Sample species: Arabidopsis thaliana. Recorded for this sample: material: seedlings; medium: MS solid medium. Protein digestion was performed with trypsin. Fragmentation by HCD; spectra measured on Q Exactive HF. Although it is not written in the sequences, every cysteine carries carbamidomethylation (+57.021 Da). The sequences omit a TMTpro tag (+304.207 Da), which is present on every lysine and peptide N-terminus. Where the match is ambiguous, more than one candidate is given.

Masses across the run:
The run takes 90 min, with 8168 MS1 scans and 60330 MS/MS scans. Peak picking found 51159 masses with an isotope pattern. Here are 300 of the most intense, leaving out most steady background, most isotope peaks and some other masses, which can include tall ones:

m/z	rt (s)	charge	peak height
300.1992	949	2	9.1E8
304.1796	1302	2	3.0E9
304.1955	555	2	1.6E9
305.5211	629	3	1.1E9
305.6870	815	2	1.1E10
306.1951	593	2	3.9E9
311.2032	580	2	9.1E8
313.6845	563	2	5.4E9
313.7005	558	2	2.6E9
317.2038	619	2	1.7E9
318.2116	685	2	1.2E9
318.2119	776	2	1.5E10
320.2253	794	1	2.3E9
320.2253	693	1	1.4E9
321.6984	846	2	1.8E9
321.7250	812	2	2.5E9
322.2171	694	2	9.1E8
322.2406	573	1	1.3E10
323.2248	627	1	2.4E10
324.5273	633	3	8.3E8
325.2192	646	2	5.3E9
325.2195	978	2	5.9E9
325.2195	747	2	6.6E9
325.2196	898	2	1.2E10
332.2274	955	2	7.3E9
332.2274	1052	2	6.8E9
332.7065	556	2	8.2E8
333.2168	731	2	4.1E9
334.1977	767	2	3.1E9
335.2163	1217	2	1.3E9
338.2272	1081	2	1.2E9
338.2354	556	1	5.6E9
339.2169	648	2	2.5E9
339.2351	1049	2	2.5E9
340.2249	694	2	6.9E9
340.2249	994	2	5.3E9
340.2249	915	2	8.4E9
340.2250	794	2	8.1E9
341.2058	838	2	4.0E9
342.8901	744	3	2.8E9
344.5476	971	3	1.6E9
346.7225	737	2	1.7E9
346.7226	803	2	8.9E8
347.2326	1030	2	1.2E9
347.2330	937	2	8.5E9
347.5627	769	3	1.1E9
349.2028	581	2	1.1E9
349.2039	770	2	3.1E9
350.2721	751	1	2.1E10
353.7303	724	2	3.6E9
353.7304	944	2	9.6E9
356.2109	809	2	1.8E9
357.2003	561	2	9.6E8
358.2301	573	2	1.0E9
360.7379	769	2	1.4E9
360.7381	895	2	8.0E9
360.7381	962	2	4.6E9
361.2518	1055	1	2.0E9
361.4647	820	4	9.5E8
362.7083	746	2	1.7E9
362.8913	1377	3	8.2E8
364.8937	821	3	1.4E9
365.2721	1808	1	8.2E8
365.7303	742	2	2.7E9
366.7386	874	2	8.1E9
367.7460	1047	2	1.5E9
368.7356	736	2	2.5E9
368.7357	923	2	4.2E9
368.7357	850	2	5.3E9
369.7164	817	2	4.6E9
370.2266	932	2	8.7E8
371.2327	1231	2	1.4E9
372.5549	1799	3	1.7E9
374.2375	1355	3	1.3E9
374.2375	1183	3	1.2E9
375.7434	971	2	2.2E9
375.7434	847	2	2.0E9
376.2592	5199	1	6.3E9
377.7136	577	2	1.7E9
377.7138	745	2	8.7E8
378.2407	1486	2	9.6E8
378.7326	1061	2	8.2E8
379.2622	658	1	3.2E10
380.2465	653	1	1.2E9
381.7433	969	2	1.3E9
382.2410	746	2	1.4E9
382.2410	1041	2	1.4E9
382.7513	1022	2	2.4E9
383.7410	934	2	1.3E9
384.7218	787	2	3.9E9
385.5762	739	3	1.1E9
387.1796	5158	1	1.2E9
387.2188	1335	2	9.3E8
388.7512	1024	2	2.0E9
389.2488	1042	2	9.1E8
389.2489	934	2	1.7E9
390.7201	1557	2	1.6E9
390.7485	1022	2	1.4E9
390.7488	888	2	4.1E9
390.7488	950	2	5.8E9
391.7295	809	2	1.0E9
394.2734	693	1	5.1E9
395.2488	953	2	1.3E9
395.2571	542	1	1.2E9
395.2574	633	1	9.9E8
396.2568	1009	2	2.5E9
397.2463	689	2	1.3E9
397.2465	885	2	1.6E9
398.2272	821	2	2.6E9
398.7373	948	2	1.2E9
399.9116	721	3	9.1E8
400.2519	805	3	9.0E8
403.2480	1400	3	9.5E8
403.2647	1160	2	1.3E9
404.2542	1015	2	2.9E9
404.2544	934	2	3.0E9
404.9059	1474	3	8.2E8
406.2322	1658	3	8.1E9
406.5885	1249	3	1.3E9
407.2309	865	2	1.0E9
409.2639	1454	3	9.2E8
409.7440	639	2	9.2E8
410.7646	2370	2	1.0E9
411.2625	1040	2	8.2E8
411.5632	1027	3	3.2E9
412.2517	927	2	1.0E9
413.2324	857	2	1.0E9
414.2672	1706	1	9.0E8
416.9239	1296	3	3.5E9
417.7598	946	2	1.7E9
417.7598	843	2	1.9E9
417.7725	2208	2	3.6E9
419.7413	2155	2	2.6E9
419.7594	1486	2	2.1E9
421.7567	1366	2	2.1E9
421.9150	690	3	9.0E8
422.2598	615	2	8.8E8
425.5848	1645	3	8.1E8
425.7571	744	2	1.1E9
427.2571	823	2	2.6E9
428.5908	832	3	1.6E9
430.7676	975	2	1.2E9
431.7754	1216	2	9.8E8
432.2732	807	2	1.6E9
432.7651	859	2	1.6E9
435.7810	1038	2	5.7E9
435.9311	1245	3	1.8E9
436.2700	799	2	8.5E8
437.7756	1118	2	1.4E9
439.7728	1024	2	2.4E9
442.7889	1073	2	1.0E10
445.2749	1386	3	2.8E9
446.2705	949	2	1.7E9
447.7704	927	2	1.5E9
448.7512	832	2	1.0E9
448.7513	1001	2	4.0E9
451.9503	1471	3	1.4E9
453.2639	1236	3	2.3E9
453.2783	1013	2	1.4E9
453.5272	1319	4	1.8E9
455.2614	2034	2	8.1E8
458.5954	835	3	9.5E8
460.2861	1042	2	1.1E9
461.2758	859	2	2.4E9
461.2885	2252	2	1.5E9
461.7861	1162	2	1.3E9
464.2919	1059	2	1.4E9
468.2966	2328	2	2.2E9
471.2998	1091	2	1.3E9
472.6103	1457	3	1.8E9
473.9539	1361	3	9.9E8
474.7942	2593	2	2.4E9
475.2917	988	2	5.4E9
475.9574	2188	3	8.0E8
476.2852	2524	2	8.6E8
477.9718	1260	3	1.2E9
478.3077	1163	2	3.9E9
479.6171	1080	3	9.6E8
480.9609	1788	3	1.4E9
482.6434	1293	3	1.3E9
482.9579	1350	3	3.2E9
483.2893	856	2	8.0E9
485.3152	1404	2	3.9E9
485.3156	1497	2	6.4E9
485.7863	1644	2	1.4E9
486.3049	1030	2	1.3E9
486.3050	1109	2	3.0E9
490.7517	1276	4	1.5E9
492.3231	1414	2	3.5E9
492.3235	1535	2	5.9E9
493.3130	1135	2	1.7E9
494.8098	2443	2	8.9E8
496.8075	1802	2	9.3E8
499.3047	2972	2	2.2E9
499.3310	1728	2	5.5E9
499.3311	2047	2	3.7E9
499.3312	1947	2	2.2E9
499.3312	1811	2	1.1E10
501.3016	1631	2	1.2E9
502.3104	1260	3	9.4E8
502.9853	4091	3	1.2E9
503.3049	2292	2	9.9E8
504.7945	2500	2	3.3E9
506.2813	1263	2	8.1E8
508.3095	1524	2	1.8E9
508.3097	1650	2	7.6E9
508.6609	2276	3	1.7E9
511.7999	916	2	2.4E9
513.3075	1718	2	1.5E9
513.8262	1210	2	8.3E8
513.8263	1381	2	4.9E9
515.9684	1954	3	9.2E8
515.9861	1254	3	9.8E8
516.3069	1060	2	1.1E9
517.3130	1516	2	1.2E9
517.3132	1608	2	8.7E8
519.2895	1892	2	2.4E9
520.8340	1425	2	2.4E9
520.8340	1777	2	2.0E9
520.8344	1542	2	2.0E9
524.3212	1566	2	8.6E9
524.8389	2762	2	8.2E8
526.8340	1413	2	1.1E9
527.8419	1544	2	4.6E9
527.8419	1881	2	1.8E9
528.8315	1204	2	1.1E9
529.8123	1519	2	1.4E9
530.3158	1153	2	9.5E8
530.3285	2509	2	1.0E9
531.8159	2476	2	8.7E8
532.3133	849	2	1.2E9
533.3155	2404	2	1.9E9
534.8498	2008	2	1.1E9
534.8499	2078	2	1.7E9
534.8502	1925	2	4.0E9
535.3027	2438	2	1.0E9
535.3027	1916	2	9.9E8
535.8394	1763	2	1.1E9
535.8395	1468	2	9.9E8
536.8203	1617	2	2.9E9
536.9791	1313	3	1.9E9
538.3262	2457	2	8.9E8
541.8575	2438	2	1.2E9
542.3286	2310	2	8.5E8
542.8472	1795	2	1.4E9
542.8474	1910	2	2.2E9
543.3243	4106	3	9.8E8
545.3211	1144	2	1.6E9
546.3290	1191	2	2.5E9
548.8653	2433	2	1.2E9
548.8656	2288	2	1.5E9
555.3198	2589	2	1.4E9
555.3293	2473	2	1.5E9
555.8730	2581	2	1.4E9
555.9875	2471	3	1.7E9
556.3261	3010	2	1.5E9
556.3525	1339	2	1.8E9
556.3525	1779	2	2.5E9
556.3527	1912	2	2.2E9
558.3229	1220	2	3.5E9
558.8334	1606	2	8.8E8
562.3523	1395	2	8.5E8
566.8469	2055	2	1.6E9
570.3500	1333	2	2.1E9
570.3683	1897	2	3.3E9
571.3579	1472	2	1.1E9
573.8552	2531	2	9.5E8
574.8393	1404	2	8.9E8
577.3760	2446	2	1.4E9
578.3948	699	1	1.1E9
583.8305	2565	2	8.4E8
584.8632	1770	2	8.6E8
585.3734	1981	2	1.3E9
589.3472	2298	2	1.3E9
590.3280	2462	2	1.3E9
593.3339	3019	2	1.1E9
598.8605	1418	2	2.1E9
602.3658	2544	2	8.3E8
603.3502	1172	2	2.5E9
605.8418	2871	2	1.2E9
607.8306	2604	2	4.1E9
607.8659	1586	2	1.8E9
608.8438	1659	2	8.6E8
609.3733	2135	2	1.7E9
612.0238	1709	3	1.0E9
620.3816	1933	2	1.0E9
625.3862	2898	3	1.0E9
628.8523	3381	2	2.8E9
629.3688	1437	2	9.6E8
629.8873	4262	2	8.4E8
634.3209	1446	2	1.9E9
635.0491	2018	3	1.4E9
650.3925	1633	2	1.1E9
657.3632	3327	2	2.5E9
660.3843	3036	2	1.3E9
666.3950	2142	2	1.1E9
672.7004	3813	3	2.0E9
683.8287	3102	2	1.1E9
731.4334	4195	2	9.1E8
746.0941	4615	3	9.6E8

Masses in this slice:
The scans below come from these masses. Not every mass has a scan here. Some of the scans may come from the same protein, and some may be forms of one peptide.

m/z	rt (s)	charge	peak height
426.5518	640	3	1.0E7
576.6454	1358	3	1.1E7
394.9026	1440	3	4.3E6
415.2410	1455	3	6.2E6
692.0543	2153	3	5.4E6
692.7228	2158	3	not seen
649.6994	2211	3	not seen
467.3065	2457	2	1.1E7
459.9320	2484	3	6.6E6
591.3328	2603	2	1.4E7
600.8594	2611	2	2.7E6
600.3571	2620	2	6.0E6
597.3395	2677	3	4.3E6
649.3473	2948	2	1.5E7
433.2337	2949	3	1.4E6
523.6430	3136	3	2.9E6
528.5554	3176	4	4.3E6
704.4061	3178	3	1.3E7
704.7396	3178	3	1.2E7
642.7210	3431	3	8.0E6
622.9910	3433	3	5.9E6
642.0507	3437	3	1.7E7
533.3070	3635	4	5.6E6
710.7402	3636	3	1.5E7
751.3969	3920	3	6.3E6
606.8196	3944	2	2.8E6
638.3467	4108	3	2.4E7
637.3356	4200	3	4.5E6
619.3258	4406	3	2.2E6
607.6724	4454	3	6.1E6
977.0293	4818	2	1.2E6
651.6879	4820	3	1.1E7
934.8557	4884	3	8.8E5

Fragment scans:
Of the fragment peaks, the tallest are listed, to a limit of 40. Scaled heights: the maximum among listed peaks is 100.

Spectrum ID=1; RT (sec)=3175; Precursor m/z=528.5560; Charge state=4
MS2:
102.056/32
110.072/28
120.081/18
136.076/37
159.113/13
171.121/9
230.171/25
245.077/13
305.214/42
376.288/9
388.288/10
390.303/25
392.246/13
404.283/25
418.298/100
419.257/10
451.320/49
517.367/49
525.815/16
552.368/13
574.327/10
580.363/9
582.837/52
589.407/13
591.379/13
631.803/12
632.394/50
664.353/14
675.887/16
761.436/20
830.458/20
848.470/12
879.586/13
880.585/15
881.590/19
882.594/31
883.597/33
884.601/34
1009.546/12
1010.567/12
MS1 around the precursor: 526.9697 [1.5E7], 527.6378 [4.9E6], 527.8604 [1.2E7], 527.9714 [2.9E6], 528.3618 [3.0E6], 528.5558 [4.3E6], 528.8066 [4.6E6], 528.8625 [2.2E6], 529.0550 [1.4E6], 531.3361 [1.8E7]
Proposed peptide: LVDESVNSQLRDK [confident, 99%]
From: Eukaryotic translation initiation factor 3 subunit L (Q8H152)
Fragment assignments: y1 451.32, y6²⁺ 525.82, y7²⁺ 582.84, y9²⁺ 675.89, b1 418.30, b2 517.37, b3 632.39, b4 761.44, b5 848.47, y7-NH3²⁺ 574.33, b5-H2O 830.46, a1 390.30, int DE 245.08, immonium E 102.06, tag ion 305.21

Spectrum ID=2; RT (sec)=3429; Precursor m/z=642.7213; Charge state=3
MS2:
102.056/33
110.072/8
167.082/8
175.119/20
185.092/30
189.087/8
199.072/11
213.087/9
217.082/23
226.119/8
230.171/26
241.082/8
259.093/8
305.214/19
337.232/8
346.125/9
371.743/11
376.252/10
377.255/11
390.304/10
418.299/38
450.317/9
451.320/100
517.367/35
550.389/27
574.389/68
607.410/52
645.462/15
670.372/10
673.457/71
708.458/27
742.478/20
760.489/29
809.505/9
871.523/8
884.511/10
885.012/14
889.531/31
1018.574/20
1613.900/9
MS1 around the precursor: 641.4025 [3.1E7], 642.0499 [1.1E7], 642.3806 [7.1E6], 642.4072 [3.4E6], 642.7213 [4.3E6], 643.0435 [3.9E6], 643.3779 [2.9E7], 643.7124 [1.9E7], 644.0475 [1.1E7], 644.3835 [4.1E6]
Proposed peptide: NKTEEEIALLR via the M+2 peak [tentative, 45%]; LVEDTWRIGVK via the M+2 peak [doubtful, 25%]
Different peptides fit this precursor.
From: Eukaryotic translation initiation factor 3 subunit L (Q8H152), if the peptide is right
Fragment assignments for the leading candidate: y1 175.12, b6²⁺ 670.37, immonium E 102.06, tag ion 305.21

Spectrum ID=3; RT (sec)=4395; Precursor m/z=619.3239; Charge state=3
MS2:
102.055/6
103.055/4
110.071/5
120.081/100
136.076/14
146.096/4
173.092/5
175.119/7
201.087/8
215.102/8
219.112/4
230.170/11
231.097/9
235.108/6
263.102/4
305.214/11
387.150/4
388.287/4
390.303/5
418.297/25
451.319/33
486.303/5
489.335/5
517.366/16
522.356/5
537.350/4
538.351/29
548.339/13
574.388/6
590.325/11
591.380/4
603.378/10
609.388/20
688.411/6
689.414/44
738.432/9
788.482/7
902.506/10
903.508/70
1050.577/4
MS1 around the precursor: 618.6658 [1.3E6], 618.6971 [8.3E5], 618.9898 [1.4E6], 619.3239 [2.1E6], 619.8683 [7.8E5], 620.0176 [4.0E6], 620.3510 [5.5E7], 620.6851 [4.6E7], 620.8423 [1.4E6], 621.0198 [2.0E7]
Proposed peptide: LANYMEVDEPTLR via the M+1 peak [tentative, 45%]
From: Eukaryotic translation initiation factor 3 subunit L (Q8H152), if the peptide is right
Fragment assignments: y1 175.12, y4 486.30, b1 418.30, b2 489.34, b3 603.38, a1 390.30, immonium E 102.06, immonium Y 136.08, tag ion 305.21

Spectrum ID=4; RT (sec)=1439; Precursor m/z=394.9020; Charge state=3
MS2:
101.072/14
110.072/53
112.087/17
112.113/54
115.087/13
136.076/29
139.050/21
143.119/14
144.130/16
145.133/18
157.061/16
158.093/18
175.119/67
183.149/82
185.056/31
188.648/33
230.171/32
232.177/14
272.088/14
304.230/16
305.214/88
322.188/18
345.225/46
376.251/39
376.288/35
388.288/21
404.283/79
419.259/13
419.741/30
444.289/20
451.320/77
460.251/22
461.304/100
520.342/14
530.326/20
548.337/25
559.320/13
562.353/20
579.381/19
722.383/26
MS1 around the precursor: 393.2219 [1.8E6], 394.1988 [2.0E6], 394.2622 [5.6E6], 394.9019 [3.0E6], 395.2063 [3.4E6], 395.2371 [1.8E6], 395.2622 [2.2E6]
Proposed peptide: RYVDAVR [confident, 99%]
From: Eukaryotic translation initiation factor 3 subunit L (Q8H152)
Fragment assignments: y1 175.12, y3 345.23, y4 460.25, y5 559.32, y6 722.38, b4²⁺ 419.74, y1-NH3 158.09, immonium R-NH3 112.09, immonium Y 136.08, tag ion 305.21

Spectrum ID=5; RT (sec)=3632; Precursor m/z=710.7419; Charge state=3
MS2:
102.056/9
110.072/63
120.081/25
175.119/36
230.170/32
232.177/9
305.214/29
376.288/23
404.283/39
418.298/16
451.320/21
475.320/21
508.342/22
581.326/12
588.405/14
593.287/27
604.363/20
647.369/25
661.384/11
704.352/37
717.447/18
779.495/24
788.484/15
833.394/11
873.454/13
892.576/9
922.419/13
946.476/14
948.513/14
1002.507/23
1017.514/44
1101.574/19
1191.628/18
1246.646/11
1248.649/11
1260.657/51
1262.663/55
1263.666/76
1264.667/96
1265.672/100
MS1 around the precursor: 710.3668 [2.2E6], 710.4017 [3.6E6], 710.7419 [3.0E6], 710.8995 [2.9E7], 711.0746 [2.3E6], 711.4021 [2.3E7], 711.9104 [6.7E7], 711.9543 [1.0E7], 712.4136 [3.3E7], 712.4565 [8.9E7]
Proposed peptide: IADGPDEVHLGTIGK [confident, 99%]
From: Probable acyl-CoA dehydrogenase IBR3 (IBR3, Q8RWZ3)
Fragment assignments: y1 451.32, y2 508.34, y5 779.50, y6 892.58, b1 418.30, b3 604.36, b4 661.38, b7 1002.51, b8 1101.57, immonium E 102.06, immonium H 110.07, tag ion 305.21
Another precursor seems to contribute: VALEACVQAR (2+), giving y1 175.12, b2 475.32, b3 588.41, y6 704.35, b4 717.45, b5 788.48, y7 833.39, y8 946.48, b6 948.51, y9 1017.51

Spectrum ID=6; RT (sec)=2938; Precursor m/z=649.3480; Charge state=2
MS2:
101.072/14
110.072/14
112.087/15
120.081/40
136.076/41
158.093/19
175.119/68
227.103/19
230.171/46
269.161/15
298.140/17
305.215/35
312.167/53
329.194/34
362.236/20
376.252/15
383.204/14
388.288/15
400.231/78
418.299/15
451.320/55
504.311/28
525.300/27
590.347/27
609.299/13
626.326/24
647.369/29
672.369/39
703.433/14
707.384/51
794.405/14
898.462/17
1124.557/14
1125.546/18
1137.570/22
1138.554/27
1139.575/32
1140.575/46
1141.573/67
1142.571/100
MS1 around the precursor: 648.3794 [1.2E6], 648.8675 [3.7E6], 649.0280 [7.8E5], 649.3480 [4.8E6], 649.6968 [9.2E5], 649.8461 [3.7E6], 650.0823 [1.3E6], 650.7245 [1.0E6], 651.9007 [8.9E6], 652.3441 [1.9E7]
Proposed peptide: GYFPEAPGR [confident, 99%]
From: Arabinogalactan O-methyltransferase 2 (AGM2, Q9FYG0)
Fragment assignments: y1 175.12, y3 329.19, y4 400.23, y6 626.33, b1 362.24, b2 525.30, b3 672.37, b5 898.46, y1-NH3 158.09, y3-NH3 312.17, y4-NH3 383.20, y6-NH3 609.30, int PEA 298.14, immonium R-NH3 112.09, immonium F 120.08, immonium Y 136.08, tag ion 305.22

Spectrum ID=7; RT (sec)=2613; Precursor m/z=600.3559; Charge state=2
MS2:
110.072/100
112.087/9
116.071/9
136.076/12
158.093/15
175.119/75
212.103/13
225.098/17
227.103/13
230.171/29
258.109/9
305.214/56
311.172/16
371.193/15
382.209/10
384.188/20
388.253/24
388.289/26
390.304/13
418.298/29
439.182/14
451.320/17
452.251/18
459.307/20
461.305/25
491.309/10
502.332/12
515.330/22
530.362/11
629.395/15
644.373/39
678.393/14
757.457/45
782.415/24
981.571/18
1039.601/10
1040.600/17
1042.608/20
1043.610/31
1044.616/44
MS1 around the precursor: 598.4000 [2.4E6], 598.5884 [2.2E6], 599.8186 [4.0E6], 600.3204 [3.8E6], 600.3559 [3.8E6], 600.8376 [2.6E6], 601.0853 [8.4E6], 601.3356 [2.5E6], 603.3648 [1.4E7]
Proposed peptide: LPNVAPER [fairly confident, 90%]
From: Probable acyl-CoA dehydrogenase IBR3 (IBR3, Q8RWZ3)
Fragment assignments: y1 175.12, y7 782.42, b1 418.30, b3 629.40, y1-NH3 158.09, y3-NH3 384.19, a1 390.30, int PNV 311.17, int PNVA 382.21, immonium R-NH3 112.09, tag ion 305.21

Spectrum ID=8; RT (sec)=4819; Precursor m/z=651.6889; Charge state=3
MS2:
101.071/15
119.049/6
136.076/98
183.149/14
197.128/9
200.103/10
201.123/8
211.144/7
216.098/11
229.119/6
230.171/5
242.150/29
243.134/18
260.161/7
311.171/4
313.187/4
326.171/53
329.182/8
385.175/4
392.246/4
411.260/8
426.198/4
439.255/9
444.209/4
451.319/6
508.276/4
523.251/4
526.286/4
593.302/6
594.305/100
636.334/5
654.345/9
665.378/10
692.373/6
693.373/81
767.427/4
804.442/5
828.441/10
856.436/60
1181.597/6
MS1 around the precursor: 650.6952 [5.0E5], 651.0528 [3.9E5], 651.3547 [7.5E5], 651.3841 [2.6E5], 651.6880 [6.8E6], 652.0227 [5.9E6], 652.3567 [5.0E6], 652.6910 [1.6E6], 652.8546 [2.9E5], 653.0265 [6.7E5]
Proposed peptide: SSDVYPIDISQLAQL [fairly confident, 90%]
From: GDSL esterase/lipase At1g29660 (At1g29660, Q9C7N5)
Fragment assignments: y2 260.16, b1 392.25, b3 594.31, b4 693.37, b5 856.44, b8 1181.60, y2-H2O 242.15, y2-NH3 243.13, y3-H2O 313.19, a4 665.38, a5 828.44, int PI-CO 183.15, int AQ 200.10, int IS 201.12, int PI 211.14, int SQ 216.10, int ID 229.12, int ISQ-H2O 311.17, int PID 326.17, int ISQ 329.18, int PIDI 439.26, int DISQ 444.21, int PIDIS 526.29, int PIDISQ 654.35, immonium Q 101.07, immonium Y 136.08

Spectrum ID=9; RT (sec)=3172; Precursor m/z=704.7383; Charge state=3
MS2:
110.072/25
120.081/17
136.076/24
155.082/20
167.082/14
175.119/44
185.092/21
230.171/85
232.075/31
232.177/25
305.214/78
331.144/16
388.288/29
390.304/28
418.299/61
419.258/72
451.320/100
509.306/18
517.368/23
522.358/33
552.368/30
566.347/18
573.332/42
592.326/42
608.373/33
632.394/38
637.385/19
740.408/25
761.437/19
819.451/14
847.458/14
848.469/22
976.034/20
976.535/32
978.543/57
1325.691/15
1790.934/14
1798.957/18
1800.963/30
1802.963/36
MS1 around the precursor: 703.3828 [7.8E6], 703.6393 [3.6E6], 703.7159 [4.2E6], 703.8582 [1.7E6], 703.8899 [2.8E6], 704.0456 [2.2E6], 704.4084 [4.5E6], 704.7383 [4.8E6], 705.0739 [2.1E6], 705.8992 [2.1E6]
Proposed peptide: LVDESVNSQLRDK via the M+1 peak [confident, 99%]
From: Eukaryotic translation initiation factor 3 subunit L (Q8H152)
Fragment assignments: y1 451.32, y2 566.35, y10²⁺ 740.41, y12²⁺ 847.46, b1 418.30, b2 517.37, b3 632.39, b4 761.44, b5 848.47, a1 390.30, tag ion 305.21

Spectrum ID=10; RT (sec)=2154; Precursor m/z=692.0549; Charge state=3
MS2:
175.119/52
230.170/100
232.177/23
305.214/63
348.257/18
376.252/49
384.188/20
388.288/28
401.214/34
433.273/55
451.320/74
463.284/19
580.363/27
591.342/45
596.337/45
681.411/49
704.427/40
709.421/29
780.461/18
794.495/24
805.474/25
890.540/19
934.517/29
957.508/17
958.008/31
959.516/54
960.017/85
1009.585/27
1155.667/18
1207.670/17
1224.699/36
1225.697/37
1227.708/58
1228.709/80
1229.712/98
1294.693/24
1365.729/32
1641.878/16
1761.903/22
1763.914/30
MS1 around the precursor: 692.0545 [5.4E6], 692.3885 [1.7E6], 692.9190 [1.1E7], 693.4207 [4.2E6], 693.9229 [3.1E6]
Proposed peptide: QYLASTSEGKPER [confident, 99%]
From: Probable acyl-CoA dehydrogenase IBR3 (IBR3, Q8RWZ3)
Fragment assignments: y1 175.12, y3 401.21, y5 890.54, y8 1207.67, y9 1294.69, y10 1365.73, y12 1641.88, b1 433.27, b2 596.34, b3 709.42, b4 780.46, y3-NH3 384.19, tag ion 305.21
Another precursor seems to contribute: ASQLTEK (2+), giving y1 451.32, b2 463.28, y2 580.36, b3 591.34, y3 681.41, b4 704.43, y4 794.50, b5 805.47, b6 934.52, y6 1009.59

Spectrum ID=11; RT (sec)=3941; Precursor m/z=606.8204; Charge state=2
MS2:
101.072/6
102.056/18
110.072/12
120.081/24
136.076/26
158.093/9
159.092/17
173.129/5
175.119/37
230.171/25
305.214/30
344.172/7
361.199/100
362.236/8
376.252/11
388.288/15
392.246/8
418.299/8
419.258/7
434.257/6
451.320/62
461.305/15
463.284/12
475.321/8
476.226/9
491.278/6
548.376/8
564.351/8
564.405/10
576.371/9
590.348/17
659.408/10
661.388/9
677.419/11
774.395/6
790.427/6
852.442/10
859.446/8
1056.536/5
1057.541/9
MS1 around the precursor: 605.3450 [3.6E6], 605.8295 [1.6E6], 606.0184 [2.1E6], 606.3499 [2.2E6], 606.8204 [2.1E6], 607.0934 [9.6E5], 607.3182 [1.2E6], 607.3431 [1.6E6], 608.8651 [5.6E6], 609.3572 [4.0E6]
Proposed peptide: AVFDDWR [fairly confident, 95%]
From: Alpha/beta-Hydrolases superfamily protein (CLD1, F4KBJ3)
Fragment assignments: y1 175.12, y2 361.20, y3 476.23, b1 376.25, b2 475.32, b5 852.44, y1-NH3 158.09, y2-NH3 344.17, immonium F 120.08, immonium W 159.09, tag ion 305.21

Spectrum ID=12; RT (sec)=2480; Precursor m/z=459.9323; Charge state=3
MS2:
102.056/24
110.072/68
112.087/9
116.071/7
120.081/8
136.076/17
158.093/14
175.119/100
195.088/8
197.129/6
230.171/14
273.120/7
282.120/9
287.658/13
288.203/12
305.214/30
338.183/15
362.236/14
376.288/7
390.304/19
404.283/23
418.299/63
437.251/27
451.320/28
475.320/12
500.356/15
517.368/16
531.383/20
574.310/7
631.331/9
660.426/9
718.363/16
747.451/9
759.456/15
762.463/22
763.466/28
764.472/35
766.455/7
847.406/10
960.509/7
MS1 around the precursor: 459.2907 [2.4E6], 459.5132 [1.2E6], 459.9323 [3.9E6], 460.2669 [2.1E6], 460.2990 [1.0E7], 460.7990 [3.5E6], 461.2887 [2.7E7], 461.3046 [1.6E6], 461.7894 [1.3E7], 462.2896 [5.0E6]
Proposed peptide: LLESGHVYR [confident, 99%]
From: Glutamate--tRNA ligase, chloroplastic/mitochondrial (OVA3, Q9FEA2)
Fragment assignments: y1 175.12, y2 338.18, y3 437.25, y4 574.31, y4²⁺ 287.66, y5 631.33, y6 718.36, y7 847.41, b1 418.30, b2 531.38, b3 660.43, b4 747.45, y1-NH3 158.09, a1 390.30, int GH 195.09, int SGH 282.12, immonium E 102.06, immonium H 110.07, immonium R-NH3 112.09, immonium Y 136.08, tag ion 305.21

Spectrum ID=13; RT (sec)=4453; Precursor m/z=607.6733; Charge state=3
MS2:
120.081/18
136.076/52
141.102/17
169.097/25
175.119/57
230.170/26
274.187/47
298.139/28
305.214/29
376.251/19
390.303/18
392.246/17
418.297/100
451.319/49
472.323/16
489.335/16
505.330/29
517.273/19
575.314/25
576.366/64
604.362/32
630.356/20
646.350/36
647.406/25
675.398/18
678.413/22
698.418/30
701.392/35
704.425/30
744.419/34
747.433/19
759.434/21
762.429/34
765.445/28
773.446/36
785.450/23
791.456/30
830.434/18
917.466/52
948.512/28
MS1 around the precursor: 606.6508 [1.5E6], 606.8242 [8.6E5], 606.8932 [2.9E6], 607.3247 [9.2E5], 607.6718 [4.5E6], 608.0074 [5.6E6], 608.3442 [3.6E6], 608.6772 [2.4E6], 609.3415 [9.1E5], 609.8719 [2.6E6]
Proposed peptide: SLAAGSISEAINEVR [confident, 99%]
From: Serine aminopeptidase S33 domain-containing protein (Q9LUH4)
Fragment assignments: y1 175.12, y2 274.19, y4 517.27, y5 630.36, y6 701.39, y7 830.43, y8 917.47, b1 392.25, b2 505.33, b3 576.37, b4 647.41, b5 704.43, b6 791.46, b6-H2O 773.45, tag ion 305.21

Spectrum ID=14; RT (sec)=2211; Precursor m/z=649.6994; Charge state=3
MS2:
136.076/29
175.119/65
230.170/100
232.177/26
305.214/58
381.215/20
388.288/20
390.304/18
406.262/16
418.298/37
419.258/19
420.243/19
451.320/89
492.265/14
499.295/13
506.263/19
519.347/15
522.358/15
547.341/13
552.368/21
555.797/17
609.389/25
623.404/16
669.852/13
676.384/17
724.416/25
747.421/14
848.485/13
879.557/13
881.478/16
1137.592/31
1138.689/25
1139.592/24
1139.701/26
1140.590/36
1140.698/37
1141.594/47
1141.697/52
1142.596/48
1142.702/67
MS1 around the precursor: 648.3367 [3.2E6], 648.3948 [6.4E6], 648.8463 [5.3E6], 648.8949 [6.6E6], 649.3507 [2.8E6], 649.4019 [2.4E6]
Proposed peptide: RQGDSYVIN(deam)GTK [confident, 99%]
From: Probable acyl-CoA dehydrogenase IBR3 (IBR3, Q8RWZ3)
Fragment assignments: y1 451.32, y2 552.37, y3 609.39, y4 724.42, y5²⁺ 419.26, b4²⁺ 381.22, b6²⁺ 506.26, b7²⁺ 555.80, b9²⁺ 669.85, immonium Y 136.08, tag ion 305.21

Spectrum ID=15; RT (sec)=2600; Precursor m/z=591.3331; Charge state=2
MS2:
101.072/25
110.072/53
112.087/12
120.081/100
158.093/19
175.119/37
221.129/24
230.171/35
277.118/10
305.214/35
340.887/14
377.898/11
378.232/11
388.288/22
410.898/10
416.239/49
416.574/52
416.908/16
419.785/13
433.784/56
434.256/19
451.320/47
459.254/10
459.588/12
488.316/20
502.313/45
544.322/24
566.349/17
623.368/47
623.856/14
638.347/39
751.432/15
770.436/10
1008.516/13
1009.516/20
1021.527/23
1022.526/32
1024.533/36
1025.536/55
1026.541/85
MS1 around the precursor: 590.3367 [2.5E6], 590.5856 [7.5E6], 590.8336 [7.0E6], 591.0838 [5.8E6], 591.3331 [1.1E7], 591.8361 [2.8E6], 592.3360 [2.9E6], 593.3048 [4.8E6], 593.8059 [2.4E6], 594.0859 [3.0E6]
Proposed peptide: GFEIAQGR [fairly confident, 90%]
From: Probable acyl-CoA dehydrogenase IBR3 (IBR3, Q8RWZ3)
Fragment assignments: y1 175.12, y5 544.32, b3 638.35, b4 751.43, y1-NH3 158.09, immonium Q 101.07, immonium R-NH3 112.09, immonium F 120.08, tag ion 305.21

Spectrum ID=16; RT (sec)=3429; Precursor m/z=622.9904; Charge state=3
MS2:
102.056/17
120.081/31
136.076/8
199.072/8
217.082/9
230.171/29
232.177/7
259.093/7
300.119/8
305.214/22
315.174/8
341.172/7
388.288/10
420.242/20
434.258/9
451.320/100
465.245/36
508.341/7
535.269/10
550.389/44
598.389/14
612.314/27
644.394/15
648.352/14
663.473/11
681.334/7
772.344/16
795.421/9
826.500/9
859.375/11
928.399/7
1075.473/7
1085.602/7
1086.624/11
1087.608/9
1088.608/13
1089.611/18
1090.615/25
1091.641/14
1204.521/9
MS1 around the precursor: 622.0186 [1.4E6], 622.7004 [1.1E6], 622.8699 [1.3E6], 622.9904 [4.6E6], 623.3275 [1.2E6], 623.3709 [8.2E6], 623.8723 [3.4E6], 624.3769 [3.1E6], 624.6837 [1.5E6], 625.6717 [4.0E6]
Proposed peptide: CFCSSEELVK [confident, 99%]
From: Glutamate--tRNA ligase, chloroplastic/mitochondrial (OVA3, Q9FEA2)
Fragment assignments: y1 451.32, y2 550.39, y3 663.47, b1 465.25, b2 612.31, b3 772.34, b4 859.38, b5-H2O 928.40, int SE-H2O 199.07, int SE 217.08, int EE 259.09, immonium E 102.06, immonium F 120.08, tag ion 305.21

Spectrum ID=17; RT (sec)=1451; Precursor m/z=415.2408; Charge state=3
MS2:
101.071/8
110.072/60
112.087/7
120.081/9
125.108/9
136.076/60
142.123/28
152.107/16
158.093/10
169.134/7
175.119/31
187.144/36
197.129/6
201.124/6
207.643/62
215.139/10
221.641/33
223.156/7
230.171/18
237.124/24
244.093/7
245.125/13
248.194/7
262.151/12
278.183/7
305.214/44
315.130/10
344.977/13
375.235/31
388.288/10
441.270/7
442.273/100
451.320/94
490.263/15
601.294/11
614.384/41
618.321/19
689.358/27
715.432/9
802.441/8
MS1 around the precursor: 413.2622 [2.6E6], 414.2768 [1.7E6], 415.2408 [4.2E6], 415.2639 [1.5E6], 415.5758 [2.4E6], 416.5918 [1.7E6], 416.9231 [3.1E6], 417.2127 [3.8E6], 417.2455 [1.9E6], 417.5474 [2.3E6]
Proposed peptide: HLAQDISR [confident, 99%]
From: Probable ubiquitin conjugation factor E4 (PUB1, Q9LF41)
Fragment assignments: y1 175.12, y2 262.15, y3 375.24, y4 490.26, y5 618.32, y6 689.36, y7 802.44, b1 442.27, b1²⁺ 221.64, b2²⁺ 278.18, y1-NH3 158.09, y2-NH3 245.13, y4-NH3²⁺ 237.12, y5-NH3 601.29, int IS 201.12, int QD 244.09, int AQD 315.13, immonium Q 101.07, immonium H 110.07, immonium R-NH3 112.09, tag ion 305.21

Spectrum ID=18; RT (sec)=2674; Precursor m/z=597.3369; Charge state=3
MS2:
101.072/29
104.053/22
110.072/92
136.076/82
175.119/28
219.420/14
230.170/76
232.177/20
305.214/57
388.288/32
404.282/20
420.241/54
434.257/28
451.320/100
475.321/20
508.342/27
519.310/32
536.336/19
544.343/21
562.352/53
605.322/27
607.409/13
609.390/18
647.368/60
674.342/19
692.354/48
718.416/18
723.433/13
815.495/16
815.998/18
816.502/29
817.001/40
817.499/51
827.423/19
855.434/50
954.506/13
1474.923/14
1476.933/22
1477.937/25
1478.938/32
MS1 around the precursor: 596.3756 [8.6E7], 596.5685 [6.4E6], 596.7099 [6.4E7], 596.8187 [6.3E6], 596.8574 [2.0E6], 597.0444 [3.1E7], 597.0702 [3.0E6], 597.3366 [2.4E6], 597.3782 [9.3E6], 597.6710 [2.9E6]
Proposed peptide: QGDSYVINGTK [fairly confident, 90%]
From: Probable acyl-CoA dehydrogenase IBR3 (IBR3, Q8RWZ3)
Fragment assignments: y1 451.32, y3 609.39, y4 723.43, b3 605.32, b4 692.35, b4-H2O 674.34, immonium Q 101.07, immonium Y 136.08, tag ion 305.21

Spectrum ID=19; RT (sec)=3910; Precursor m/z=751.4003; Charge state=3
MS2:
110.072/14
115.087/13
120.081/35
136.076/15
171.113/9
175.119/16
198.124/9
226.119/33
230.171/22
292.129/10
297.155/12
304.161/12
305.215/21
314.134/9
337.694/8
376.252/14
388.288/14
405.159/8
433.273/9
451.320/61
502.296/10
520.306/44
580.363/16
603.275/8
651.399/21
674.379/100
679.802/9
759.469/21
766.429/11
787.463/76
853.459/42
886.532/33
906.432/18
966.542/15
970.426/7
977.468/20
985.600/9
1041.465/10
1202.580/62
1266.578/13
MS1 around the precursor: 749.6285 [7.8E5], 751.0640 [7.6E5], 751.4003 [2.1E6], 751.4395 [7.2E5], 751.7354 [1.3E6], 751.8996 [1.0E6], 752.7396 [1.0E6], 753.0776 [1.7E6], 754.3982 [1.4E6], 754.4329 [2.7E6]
Proposed peptide: AGSPGIVVPQAGFVSM(ox)EER via the M+1 peak [confident, 99%]
From: Glutamate--tRNA ligase, chloroplastic/mitochondrial (OVA3, Q9FEA2)
Fragment assignments: y1 175.12, y2 304.16, y8 970.43, y9 1041.47, y11 1266.58, b1 376.25, b2 433.27, b3 520.31, b5 674.38, b6 787.46, b7 886.53, b8 985.60, y5-CH4SO 603.28, y8-CH4SO 906.43, y9-CH4SO 977.47, y11-CH4SO 1202.58, b3-H2O 502.30, a6 759.47, int GI 171.11, int PQ-CO 198.12, int PQ 226.12, int PQA 297.16, immonium F 120.08, tag ion 305.22

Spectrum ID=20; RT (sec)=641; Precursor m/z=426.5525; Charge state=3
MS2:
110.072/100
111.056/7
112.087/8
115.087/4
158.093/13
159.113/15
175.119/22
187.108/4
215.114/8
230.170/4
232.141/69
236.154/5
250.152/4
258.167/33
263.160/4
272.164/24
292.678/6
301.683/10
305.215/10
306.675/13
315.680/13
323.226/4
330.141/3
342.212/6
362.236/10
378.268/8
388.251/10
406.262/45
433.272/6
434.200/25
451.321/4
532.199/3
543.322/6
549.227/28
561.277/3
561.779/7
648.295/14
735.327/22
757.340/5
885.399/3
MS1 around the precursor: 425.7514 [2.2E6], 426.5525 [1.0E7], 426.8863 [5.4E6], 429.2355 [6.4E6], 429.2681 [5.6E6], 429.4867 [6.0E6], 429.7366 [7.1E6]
Proposed peptide: THSVDSDGR [confident, 99%]
From: Eukaryotic translation initiation factor 3 subunit L (Q8H152)
Fragment assignments: y1 175.12, y2 232.14, y4 434.20, y5 549.23, y6 648.30, y7 735.33, b1 406.26, b2 543.32, b2²⁺ 272.16, b3²⁺ 315.68, y1-NH3 158.09, y2-NH3 215.11, y3-NH3 330.14, y5-NH3 532.20, b2-H2O²⁺ 263.16, b3-H2O²⁺ 306.68, a1 378.27, int SV-CO 159.11, int SV 187.11, immonium H 110.07, immonium R-NH3 112.09, tag ion 305.22

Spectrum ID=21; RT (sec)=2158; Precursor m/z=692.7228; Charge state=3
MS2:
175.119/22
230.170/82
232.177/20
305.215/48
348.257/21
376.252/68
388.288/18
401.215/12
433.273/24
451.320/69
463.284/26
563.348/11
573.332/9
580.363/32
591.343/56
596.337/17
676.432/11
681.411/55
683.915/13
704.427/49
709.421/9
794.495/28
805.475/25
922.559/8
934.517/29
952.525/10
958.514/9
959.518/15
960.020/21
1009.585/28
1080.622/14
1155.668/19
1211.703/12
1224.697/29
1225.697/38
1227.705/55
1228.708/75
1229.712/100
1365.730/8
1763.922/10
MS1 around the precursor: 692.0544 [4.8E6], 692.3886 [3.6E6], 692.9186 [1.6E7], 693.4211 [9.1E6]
Proposed peptide: QYLASTSEGKPER via the M+2 peak [leaning, 65%]
From: Probable acyl-CoA dehydrogenase IBR3 (IBR3, Q8RWZ3), if the peptide is right
Fragment assignments: y1 175.12, y3 401.22, y10 1365.73, b1 433.27, b2 596.34, b3 709.42, tag ion 305.22

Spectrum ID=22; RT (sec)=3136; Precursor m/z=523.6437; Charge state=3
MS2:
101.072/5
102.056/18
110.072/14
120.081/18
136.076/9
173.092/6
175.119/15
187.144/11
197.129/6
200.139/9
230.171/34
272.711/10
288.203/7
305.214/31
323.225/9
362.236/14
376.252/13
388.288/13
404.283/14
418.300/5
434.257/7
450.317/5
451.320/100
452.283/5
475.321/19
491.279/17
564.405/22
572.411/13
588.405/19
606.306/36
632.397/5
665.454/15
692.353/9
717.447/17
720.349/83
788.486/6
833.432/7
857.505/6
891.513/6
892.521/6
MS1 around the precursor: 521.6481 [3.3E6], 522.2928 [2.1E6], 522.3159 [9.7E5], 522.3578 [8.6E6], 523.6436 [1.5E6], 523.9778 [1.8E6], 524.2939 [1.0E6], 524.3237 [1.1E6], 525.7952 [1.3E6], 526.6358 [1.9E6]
Proposed peptide: GEDNLATLK [confident, 99%]
From: Probable ubiquitin conjugation factor E4 (PUB1, Q9LF41)
Fragment assignments: y1 451.32, y2 564.41, y3 665.45, b1 362.24, b2 491.28, b3 606.31, b4 720.35, b5 833.43, a4 692.35, int AT 173.09, immonium E 102.06, tag ion 305.21

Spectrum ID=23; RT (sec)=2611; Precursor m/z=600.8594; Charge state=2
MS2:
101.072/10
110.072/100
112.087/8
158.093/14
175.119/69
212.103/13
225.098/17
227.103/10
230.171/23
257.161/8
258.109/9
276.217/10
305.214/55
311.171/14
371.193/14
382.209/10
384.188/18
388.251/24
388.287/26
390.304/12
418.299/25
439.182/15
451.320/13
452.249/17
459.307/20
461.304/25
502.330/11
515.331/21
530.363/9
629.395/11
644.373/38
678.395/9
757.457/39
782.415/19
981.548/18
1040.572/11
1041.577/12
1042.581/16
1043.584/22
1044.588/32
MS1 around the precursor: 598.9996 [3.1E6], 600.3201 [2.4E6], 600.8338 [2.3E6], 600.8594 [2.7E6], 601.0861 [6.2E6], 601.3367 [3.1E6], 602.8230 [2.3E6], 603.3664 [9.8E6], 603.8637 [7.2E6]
Proposed peptide: LPNVAPER via the M+1 peak [doubtful, 30%]
From: Probable acyl-CoA dehydrogenase IBR3 (IBR3, Q8RWZ3), if the peptide is right
Fragment assignments: y1 175.12, y7 782.42, b1 418.30, b3 629.40, y1-NH3 158.09, y3-NH3 384.19, a1 390.30, immonium R-NH3 112.09, tag ion 305.21

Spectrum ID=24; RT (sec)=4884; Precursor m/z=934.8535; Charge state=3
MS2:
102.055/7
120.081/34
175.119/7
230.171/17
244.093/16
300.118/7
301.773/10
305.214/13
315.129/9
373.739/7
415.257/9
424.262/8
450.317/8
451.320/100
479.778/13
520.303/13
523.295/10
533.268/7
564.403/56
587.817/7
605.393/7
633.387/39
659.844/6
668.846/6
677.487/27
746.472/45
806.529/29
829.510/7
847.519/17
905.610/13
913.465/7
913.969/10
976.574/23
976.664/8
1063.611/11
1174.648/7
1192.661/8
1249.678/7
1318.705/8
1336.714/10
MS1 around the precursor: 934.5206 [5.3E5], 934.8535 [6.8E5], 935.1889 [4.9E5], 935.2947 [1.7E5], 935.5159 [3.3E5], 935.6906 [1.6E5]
Proposed peptide: SAGILTESEGSFVNEAVELLK via the M+1 peak [confident, 98%]
From: Glutamate--tRNA ligase, chloroplastic/mitochondrial (OVA3, Q9FEA2)
Fragment assignments: y1 451.32, y2 564.40, y3 677.49, y4 806.53, y5 905.61, b3 520.30, b4 633.39, b5 746.47, b6 847.52, b7 976.57, b8 1063.61, b10 1249.68, b6-H2O 829.51, a4 605.39, int NE 244.09, int NEA 315.13, immonium E 102.06, immonium F 120.08, tag ion 305.21

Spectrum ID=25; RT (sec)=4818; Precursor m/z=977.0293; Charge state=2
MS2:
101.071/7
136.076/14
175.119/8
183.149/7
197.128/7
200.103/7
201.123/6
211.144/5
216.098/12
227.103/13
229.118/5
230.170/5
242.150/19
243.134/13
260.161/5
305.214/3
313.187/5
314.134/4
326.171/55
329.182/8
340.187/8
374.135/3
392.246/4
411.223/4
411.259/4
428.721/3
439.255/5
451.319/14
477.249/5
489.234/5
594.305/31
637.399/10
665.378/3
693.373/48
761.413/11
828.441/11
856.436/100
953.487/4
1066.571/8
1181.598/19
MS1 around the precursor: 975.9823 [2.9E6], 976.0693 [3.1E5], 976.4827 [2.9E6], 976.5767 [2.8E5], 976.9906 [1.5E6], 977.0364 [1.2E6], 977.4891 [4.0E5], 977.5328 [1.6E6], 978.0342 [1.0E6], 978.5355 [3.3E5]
Same neutral mass as scan 8, at another charge and at about the same time. The peaks in common include scan 8's b1, b3, b4, b5, b8 and y2.
Proposed peptide: SSDVYPIDISQLAQL [confident, 99%]
From: GDSL esterase/lipase At1g29660 (At1g29660, Q9C7N5)
Fragment assignments: y2 260.16, b1 392.25, b3 594.31, b4 693.37, b5 856.44, b6 953.49, b7 1066.57, b8 1181.60, y2-H2O 242.15, y2-NH3 243.13, y3-H2O 313.19, a4 665.38, a5 828.44, int PI-CO 183.15, int AQ 200.10, int IS 201.12, int PI 211.14, int SQ 216.10, int ID 229.12, int PID 326.17, int ISQ 329.18, int PIDI 439.26, int YPID 489.23, immonium Q 101.07, immonium Y 136.08, tag ion 305.21

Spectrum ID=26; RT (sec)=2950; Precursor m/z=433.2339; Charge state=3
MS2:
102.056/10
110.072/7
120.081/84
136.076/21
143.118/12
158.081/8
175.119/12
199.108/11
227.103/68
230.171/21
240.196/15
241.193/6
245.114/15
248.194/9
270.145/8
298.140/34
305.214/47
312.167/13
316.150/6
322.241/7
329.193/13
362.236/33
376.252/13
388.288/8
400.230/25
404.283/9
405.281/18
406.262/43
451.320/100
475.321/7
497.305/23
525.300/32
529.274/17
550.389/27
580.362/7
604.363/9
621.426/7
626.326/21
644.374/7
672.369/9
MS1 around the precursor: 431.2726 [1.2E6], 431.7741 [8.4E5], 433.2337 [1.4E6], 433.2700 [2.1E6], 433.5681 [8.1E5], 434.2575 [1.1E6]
Same neutral mass as scan 6, in a different charge state and at about the same time. The peaks in common include that scan's b1, b2, b3, y1, y3, y4 and y6.
Proposed peptide: GYFPEAPGR [confident, 99%]
From: Arabinogalactan O-methyltransferase 2 (AGM2, Q9FYG0)
Fragment assignments: y1 175.12, y3 329.19, y4 400.23, y5 529.27, y6 626.33, b1 362.24, b2 525.30, b3 672.37, y3-NH3 312.17, a2 497.31, a3 644.37, int PEA 298.14, immonium E 102.06, immonium F 120.08, immonium Y 136.08, tag ion 305.21

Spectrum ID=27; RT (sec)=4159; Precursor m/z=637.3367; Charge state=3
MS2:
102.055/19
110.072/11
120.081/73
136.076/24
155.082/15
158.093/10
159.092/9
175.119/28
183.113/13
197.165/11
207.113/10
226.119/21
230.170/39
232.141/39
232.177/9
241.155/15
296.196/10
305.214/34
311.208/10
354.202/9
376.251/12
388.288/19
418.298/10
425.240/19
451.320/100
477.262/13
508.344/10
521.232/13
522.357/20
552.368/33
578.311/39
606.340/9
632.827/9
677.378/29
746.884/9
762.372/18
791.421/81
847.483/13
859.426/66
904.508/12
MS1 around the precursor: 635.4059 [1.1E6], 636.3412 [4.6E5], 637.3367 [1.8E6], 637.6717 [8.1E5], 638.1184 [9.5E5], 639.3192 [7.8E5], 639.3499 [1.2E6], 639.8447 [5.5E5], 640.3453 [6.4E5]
Proposed peptide: GDTVNIFPGAISSDGR [confident, 99%]
From: Probable ubiquitin conjugation factor E4 (PUB1, Q9LF41)
Fragment assignments: y1 175.12, y2 232.14, y5 521.23, y8 762.37, y9 859.43, b2 477.26, b3 578.31, b4 677.38, b5 791.42, b6 904.51, y1-NH3 158.09, int PG 155.08, int PGA 226.12, immonium F 120.08, tag ion 305.21

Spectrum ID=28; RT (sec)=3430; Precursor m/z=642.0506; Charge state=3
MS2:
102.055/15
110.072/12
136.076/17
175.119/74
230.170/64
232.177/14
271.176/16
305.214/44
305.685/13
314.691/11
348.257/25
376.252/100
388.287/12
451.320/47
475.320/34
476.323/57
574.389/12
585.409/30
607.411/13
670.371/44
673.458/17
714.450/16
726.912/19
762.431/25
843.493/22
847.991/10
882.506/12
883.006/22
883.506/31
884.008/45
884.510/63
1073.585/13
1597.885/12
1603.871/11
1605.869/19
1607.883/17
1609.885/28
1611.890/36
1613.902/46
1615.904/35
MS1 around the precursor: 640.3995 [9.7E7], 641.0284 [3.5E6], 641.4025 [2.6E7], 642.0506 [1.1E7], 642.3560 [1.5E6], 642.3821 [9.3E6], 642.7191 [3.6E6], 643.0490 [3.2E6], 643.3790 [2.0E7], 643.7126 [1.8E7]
Proposed peptide: NKTEEEIALLR [confident, 99%]
From: Eukaryotic translation initiation factor 3 subunit L (Q8H152)
Fragment assignments: y1 175.12, y5 585.41, y6 714.45, y7 843.49, y9 1073.59, b6²⁺ 670.37, b7²⁺ 726.91, b8²⁺ 762.43, y2-NH3 271.18, immonium E 102.06, tag ion 305.21

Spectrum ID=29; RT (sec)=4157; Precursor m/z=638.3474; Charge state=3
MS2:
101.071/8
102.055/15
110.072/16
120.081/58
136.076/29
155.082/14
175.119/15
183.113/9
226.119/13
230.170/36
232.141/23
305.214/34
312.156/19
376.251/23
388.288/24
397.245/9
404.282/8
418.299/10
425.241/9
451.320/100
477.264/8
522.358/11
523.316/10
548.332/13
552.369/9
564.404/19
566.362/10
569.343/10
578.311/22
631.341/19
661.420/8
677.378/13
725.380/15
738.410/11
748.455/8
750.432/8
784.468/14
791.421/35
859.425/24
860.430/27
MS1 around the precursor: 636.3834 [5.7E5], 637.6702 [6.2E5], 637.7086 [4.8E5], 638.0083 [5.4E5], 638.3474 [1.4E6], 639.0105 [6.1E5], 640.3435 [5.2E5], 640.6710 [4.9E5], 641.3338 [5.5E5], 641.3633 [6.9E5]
Proposed peptide: GDTVNIFPGAISSDGR via the M+3 peak [leaning, 65%]
From: Probable ubiquitin conjugation factor E4 (PUB1, Q9LF41), if the peptide is right
Fragment assignments: y1 175.12, y2 232.14, y9 859.43, b2 477.26, b3 578.31, b4 677.38, b5 791.42, int PGA 226.12, immonium F 120.08, tag ion 305.21, y9 isotope 860.43

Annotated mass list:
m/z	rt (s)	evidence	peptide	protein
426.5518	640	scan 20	THSVDSDGR	Eukaryotic translation initiation factor 3 subunit L (Q8H152)
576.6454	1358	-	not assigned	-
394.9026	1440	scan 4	RYVDAVR	Eukaryotic translation initiation factor 3 subunit L (Q8H152)
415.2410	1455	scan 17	HLAQDISR	PUB1
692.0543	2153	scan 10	QYLASTSEGKPER	IBR3
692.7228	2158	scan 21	QYLASTSEGKPER via the M+2 peak (uncertain)	IBR3, if the peptide is right
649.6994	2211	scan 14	RQGDSYVIN(deam)GTK	IBR3
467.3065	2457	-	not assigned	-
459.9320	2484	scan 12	LLESGHVYR	OVA3
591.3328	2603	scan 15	GFEIAQGR	IBR3
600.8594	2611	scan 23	LPNVAPER via the M+1 peak (only a guess)	IBR3, if the peptide is right
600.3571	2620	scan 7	LPNVAPER	IBR3
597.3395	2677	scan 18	QGDSYVINGTK	IBR3
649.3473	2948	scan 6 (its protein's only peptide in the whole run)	GYFPEAPGR	AGM2 (rests on one peptide)
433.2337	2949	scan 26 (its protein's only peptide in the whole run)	GYFPEAPGR	AGM2 (rests on one peptide)
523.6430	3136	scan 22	GEDNLATLK	PUB1
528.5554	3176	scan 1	LVDESVNSQLRDK	Eukaryotic translation initiation factor 3 subunit L (Q8H152)
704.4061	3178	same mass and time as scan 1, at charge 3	LVDESVNSQLRDK	Eukaryotic translation initiation factor 3 subunit L (Q8H152)
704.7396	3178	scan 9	LVDESVNSQLRDK via the M+1 peak	Eukaryotic translation initiation factor 3 subunit L (Q8H152)
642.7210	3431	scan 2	NKTEEEIALLR via the M+2 peak (only a guess)	Eukaryotic translation initiation factor 3 subunit L (Q8H152), if the peptide is right
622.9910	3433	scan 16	CFCSSEELVK	OVA3
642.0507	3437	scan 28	NKTEEEIALLR	Eukaryotic translation initiation factor 3 subunit L (Q8H152)
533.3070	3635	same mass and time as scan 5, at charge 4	IADGPDEVHLGTIGK	IBR3
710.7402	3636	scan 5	IADGPDEVHLGTIGK	IBR3
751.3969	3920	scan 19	AGSPGIVVPQAGFVSM(ox)EER via the M+1 peak	OVA3
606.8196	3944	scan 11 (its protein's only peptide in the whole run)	AVFDDWR	CLD1 (rests on one peptide)
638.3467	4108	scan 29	GDTVNIFPGAISSDGR via the M+3 peak (uncertain)	PUB1, if the peptide is right
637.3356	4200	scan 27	GDTVNIFPGAISSDGR	PUB1
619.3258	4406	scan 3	LANYMEVDEPTLR via the M+1 peak (only a guess)	Eukaryotic translation initiation factor 3 subunit L (Q8H152), if the peptide is right
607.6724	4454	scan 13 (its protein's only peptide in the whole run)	SLAAGSISEAINEVR	Serine aminopeptidase S33 domain-containing protein (Q9LUH4) (rests on one peptide)
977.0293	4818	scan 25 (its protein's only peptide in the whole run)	SSDVYPIDISQLAQL	At1g29660 (rests on one peptide)
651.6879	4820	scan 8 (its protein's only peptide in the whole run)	SSDVYPIDISQLAQL	At1g29660 (rests on one peptide)
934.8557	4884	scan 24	SAGILTESEGSFVNEAVELLK via the M+1 peak	OVA3

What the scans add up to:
- Scans 1, 4, 9, 20 and 28: 4 peptides of Eukaryotic translation initiation factor 3 subunit L (Q8H152). These scans cover residues 157-167, 281-287, 335-347 and 455-463 of its 514 residues. Scans 2 and 3 may belong here too.
- Scans 5, 7, 10, 14, 15 and 18: 6 peptides of Probable acyl-CoA dehydrogenase IBR3 (IBR3, Q8RWZ3). These scans cover residues 136-143, 188-200, 576-587, 669-676 and 801-815 of its 824 residues. Scans 21 and 23 may belong here too.
- Scans 12, 16, 19 and 24: 4 peptides of Glutamate--tRNA ligase, chloroplastic/mitochondrial (OVA3, Q9FEA2). These scans cover residues 148-166, 394-414 and 524-542 of its 570 residues.
- Scans 17, 22 and 27: 3 peptides of Probable ubiquitin conjugation factor E4 (PUB1, Q9LF41). These scans cover residues 494-510 and 875-890 of its 1038 residues. Scan 29 may belong here too.